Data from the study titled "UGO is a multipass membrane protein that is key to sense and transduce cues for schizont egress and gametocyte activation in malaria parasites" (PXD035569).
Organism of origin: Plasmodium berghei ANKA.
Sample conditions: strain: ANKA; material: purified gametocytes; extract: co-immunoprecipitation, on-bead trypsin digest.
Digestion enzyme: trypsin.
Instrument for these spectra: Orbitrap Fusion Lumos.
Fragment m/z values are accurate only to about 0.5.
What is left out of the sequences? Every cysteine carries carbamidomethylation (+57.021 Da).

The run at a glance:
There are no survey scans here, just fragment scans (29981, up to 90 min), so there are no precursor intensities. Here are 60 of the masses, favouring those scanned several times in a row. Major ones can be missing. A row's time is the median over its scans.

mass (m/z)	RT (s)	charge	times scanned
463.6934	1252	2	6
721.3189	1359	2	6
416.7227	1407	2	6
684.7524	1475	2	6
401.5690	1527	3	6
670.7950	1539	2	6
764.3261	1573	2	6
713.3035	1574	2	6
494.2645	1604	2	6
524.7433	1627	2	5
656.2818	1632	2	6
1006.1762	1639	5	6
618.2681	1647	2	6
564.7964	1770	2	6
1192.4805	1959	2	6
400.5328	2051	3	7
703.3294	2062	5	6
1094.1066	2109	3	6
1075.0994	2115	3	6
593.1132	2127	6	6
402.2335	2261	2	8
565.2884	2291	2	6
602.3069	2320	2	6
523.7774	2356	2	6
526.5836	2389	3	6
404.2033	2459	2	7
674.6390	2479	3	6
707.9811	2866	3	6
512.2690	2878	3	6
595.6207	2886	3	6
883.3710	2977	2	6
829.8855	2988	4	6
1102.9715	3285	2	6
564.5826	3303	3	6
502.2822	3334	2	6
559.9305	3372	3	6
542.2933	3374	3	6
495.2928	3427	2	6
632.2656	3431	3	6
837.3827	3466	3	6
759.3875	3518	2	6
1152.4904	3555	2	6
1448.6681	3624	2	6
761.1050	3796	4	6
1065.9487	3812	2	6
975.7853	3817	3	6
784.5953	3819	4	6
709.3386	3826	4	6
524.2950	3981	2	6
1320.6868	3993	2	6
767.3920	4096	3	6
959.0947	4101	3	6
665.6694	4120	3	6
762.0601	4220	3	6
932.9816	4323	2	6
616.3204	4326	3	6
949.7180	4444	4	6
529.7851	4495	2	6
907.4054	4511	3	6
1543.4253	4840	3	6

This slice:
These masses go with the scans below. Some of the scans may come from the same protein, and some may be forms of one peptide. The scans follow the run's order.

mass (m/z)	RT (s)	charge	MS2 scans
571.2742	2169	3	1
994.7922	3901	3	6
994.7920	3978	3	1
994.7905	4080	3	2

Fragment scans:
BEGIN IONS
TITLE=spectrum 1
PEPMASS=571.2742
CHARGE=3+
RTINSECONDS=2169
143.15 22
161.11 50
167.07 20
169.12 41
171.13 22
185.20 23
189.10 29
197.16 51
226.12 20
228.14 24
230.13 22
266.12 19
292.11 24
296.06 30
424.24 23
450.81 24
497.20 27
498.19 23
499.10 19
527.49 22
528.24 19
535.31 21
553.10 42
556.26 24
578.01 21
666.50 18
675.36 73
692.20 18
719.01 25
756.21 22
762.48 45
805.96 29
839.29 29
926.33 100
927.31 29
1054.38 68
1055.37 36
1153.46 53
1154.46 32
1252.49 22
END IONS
Assigned peaks: y7 926.33 | y11²⁺ 675.36 | y8 1054.38 | y9 1153.46 | a2 161.11 | y13²⁺ 762.48 | y8 M+1 1055.37 | y9 M+1 1154.46 | y14²⁺ 805.96 | y6 839.29 | b2 189.10 | y7 M+1 927.31 | y12²⁺ 719.01 | y11³⁺ 450.81 | y10 1252.49 | y11-H2O²⁺ 666.50 | y5 692.20
Hits:
#1 TSSSPVVKSFNRNEC | near certain

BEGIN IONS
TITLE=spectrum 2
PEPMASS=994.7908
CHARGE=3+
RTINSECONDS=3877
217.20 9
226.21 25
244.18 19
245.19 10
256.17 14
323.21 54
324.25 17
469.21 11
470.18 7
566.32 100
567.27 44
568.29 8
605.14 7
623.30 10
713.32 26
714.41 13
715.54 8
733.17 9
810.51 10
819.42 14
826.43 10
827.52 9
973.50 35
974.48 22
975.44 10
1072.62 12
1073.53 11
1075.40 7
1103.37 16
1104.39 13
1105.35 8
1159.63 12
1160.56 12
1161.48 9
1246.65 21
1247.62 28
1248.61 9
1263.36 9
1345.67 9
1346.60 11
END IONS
Assigned peaks: none made
Hits: no peptide assigned

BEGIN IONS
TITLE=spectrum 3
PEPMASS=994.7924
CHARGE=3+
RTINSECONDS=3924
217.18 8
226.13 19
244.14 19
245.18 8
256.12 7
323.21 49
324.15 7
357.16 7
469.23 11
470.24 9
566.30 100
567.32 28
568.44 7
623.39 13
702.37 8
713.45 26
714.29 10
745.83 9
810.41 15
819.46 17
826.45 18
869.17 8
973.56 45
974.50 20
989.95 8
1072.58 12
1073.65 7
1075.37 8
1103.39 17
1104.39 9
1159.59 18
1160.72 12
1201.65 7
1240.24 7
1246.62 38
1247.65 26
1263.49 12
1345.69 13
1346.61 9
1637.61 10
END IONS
Assigned peaks: y11 1246.62 | y11 M+1 1247.65 | y20²⁺ 1159.59 | y13²⁺ 745.83 | b14²⁺ 869.17 | y3-NH3 357.16
Hits:
#1 YEEENIDLNNKMNELVQEN(deam)SSNVQK | long shot
#2 YEEENIDLNNKMNELVQENSSN(deam)VQK | long shot
#3 YEEENIDLNNKMNELVQ(deam)ENSSNVQK | long shot
#4 YEEENIDLNNKMNELVQENSSNVQ(deam)K | long shot
The fragments leave the site open.
Source protein: Uncharacterized protein (PBANKA_1454200, A0A509ASR6), if the peptide is right

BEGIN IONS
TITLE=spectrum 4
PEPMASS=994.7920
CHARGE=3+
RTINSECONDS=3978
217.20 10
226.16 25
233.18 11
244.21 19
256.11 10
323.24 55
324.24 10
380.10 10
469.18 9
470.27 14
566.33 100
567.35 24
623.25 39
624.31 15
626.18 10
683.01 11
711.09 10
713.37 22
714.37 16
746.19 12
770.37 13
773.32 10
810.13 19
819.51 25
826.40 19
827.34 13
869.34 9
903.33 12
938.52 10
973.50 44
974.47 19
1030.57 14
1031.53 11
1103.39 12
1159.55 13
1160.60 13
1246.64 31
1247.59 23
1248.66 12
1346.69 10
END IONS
Assigned peaks: none made
Hits: no confident match

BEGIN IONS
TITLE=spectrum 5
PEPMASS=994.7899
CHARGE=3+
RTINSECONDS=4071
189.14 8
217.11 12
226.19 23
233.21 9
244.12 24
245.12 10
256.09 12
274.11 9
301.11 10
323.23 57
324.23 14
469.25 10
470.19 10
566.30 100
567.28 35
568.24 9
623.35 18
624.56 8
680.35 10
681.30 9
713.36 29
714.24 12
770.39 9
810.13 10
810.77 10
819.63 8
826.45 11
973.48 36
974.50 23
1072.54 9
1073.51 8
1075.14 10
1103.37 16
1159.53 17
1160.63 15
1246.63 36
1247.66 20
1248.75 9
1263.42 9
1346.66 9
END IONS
Assigned peaks: none made
Hits: not identified

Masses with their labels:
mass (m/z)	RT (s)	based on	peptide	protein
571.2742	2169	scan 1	TSSSPVVKSFNRNEC	-
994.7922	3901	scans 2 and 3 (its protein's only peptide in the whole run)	YEEENIDLNNKMNELVQEN(deam)SSNVQK (only a guess)	Uncharacterized protein (A0A509ASR6), if the peptide is right (rests on one peptide)
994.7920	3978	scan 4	unassigned	-
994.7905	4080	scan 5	unassigned	-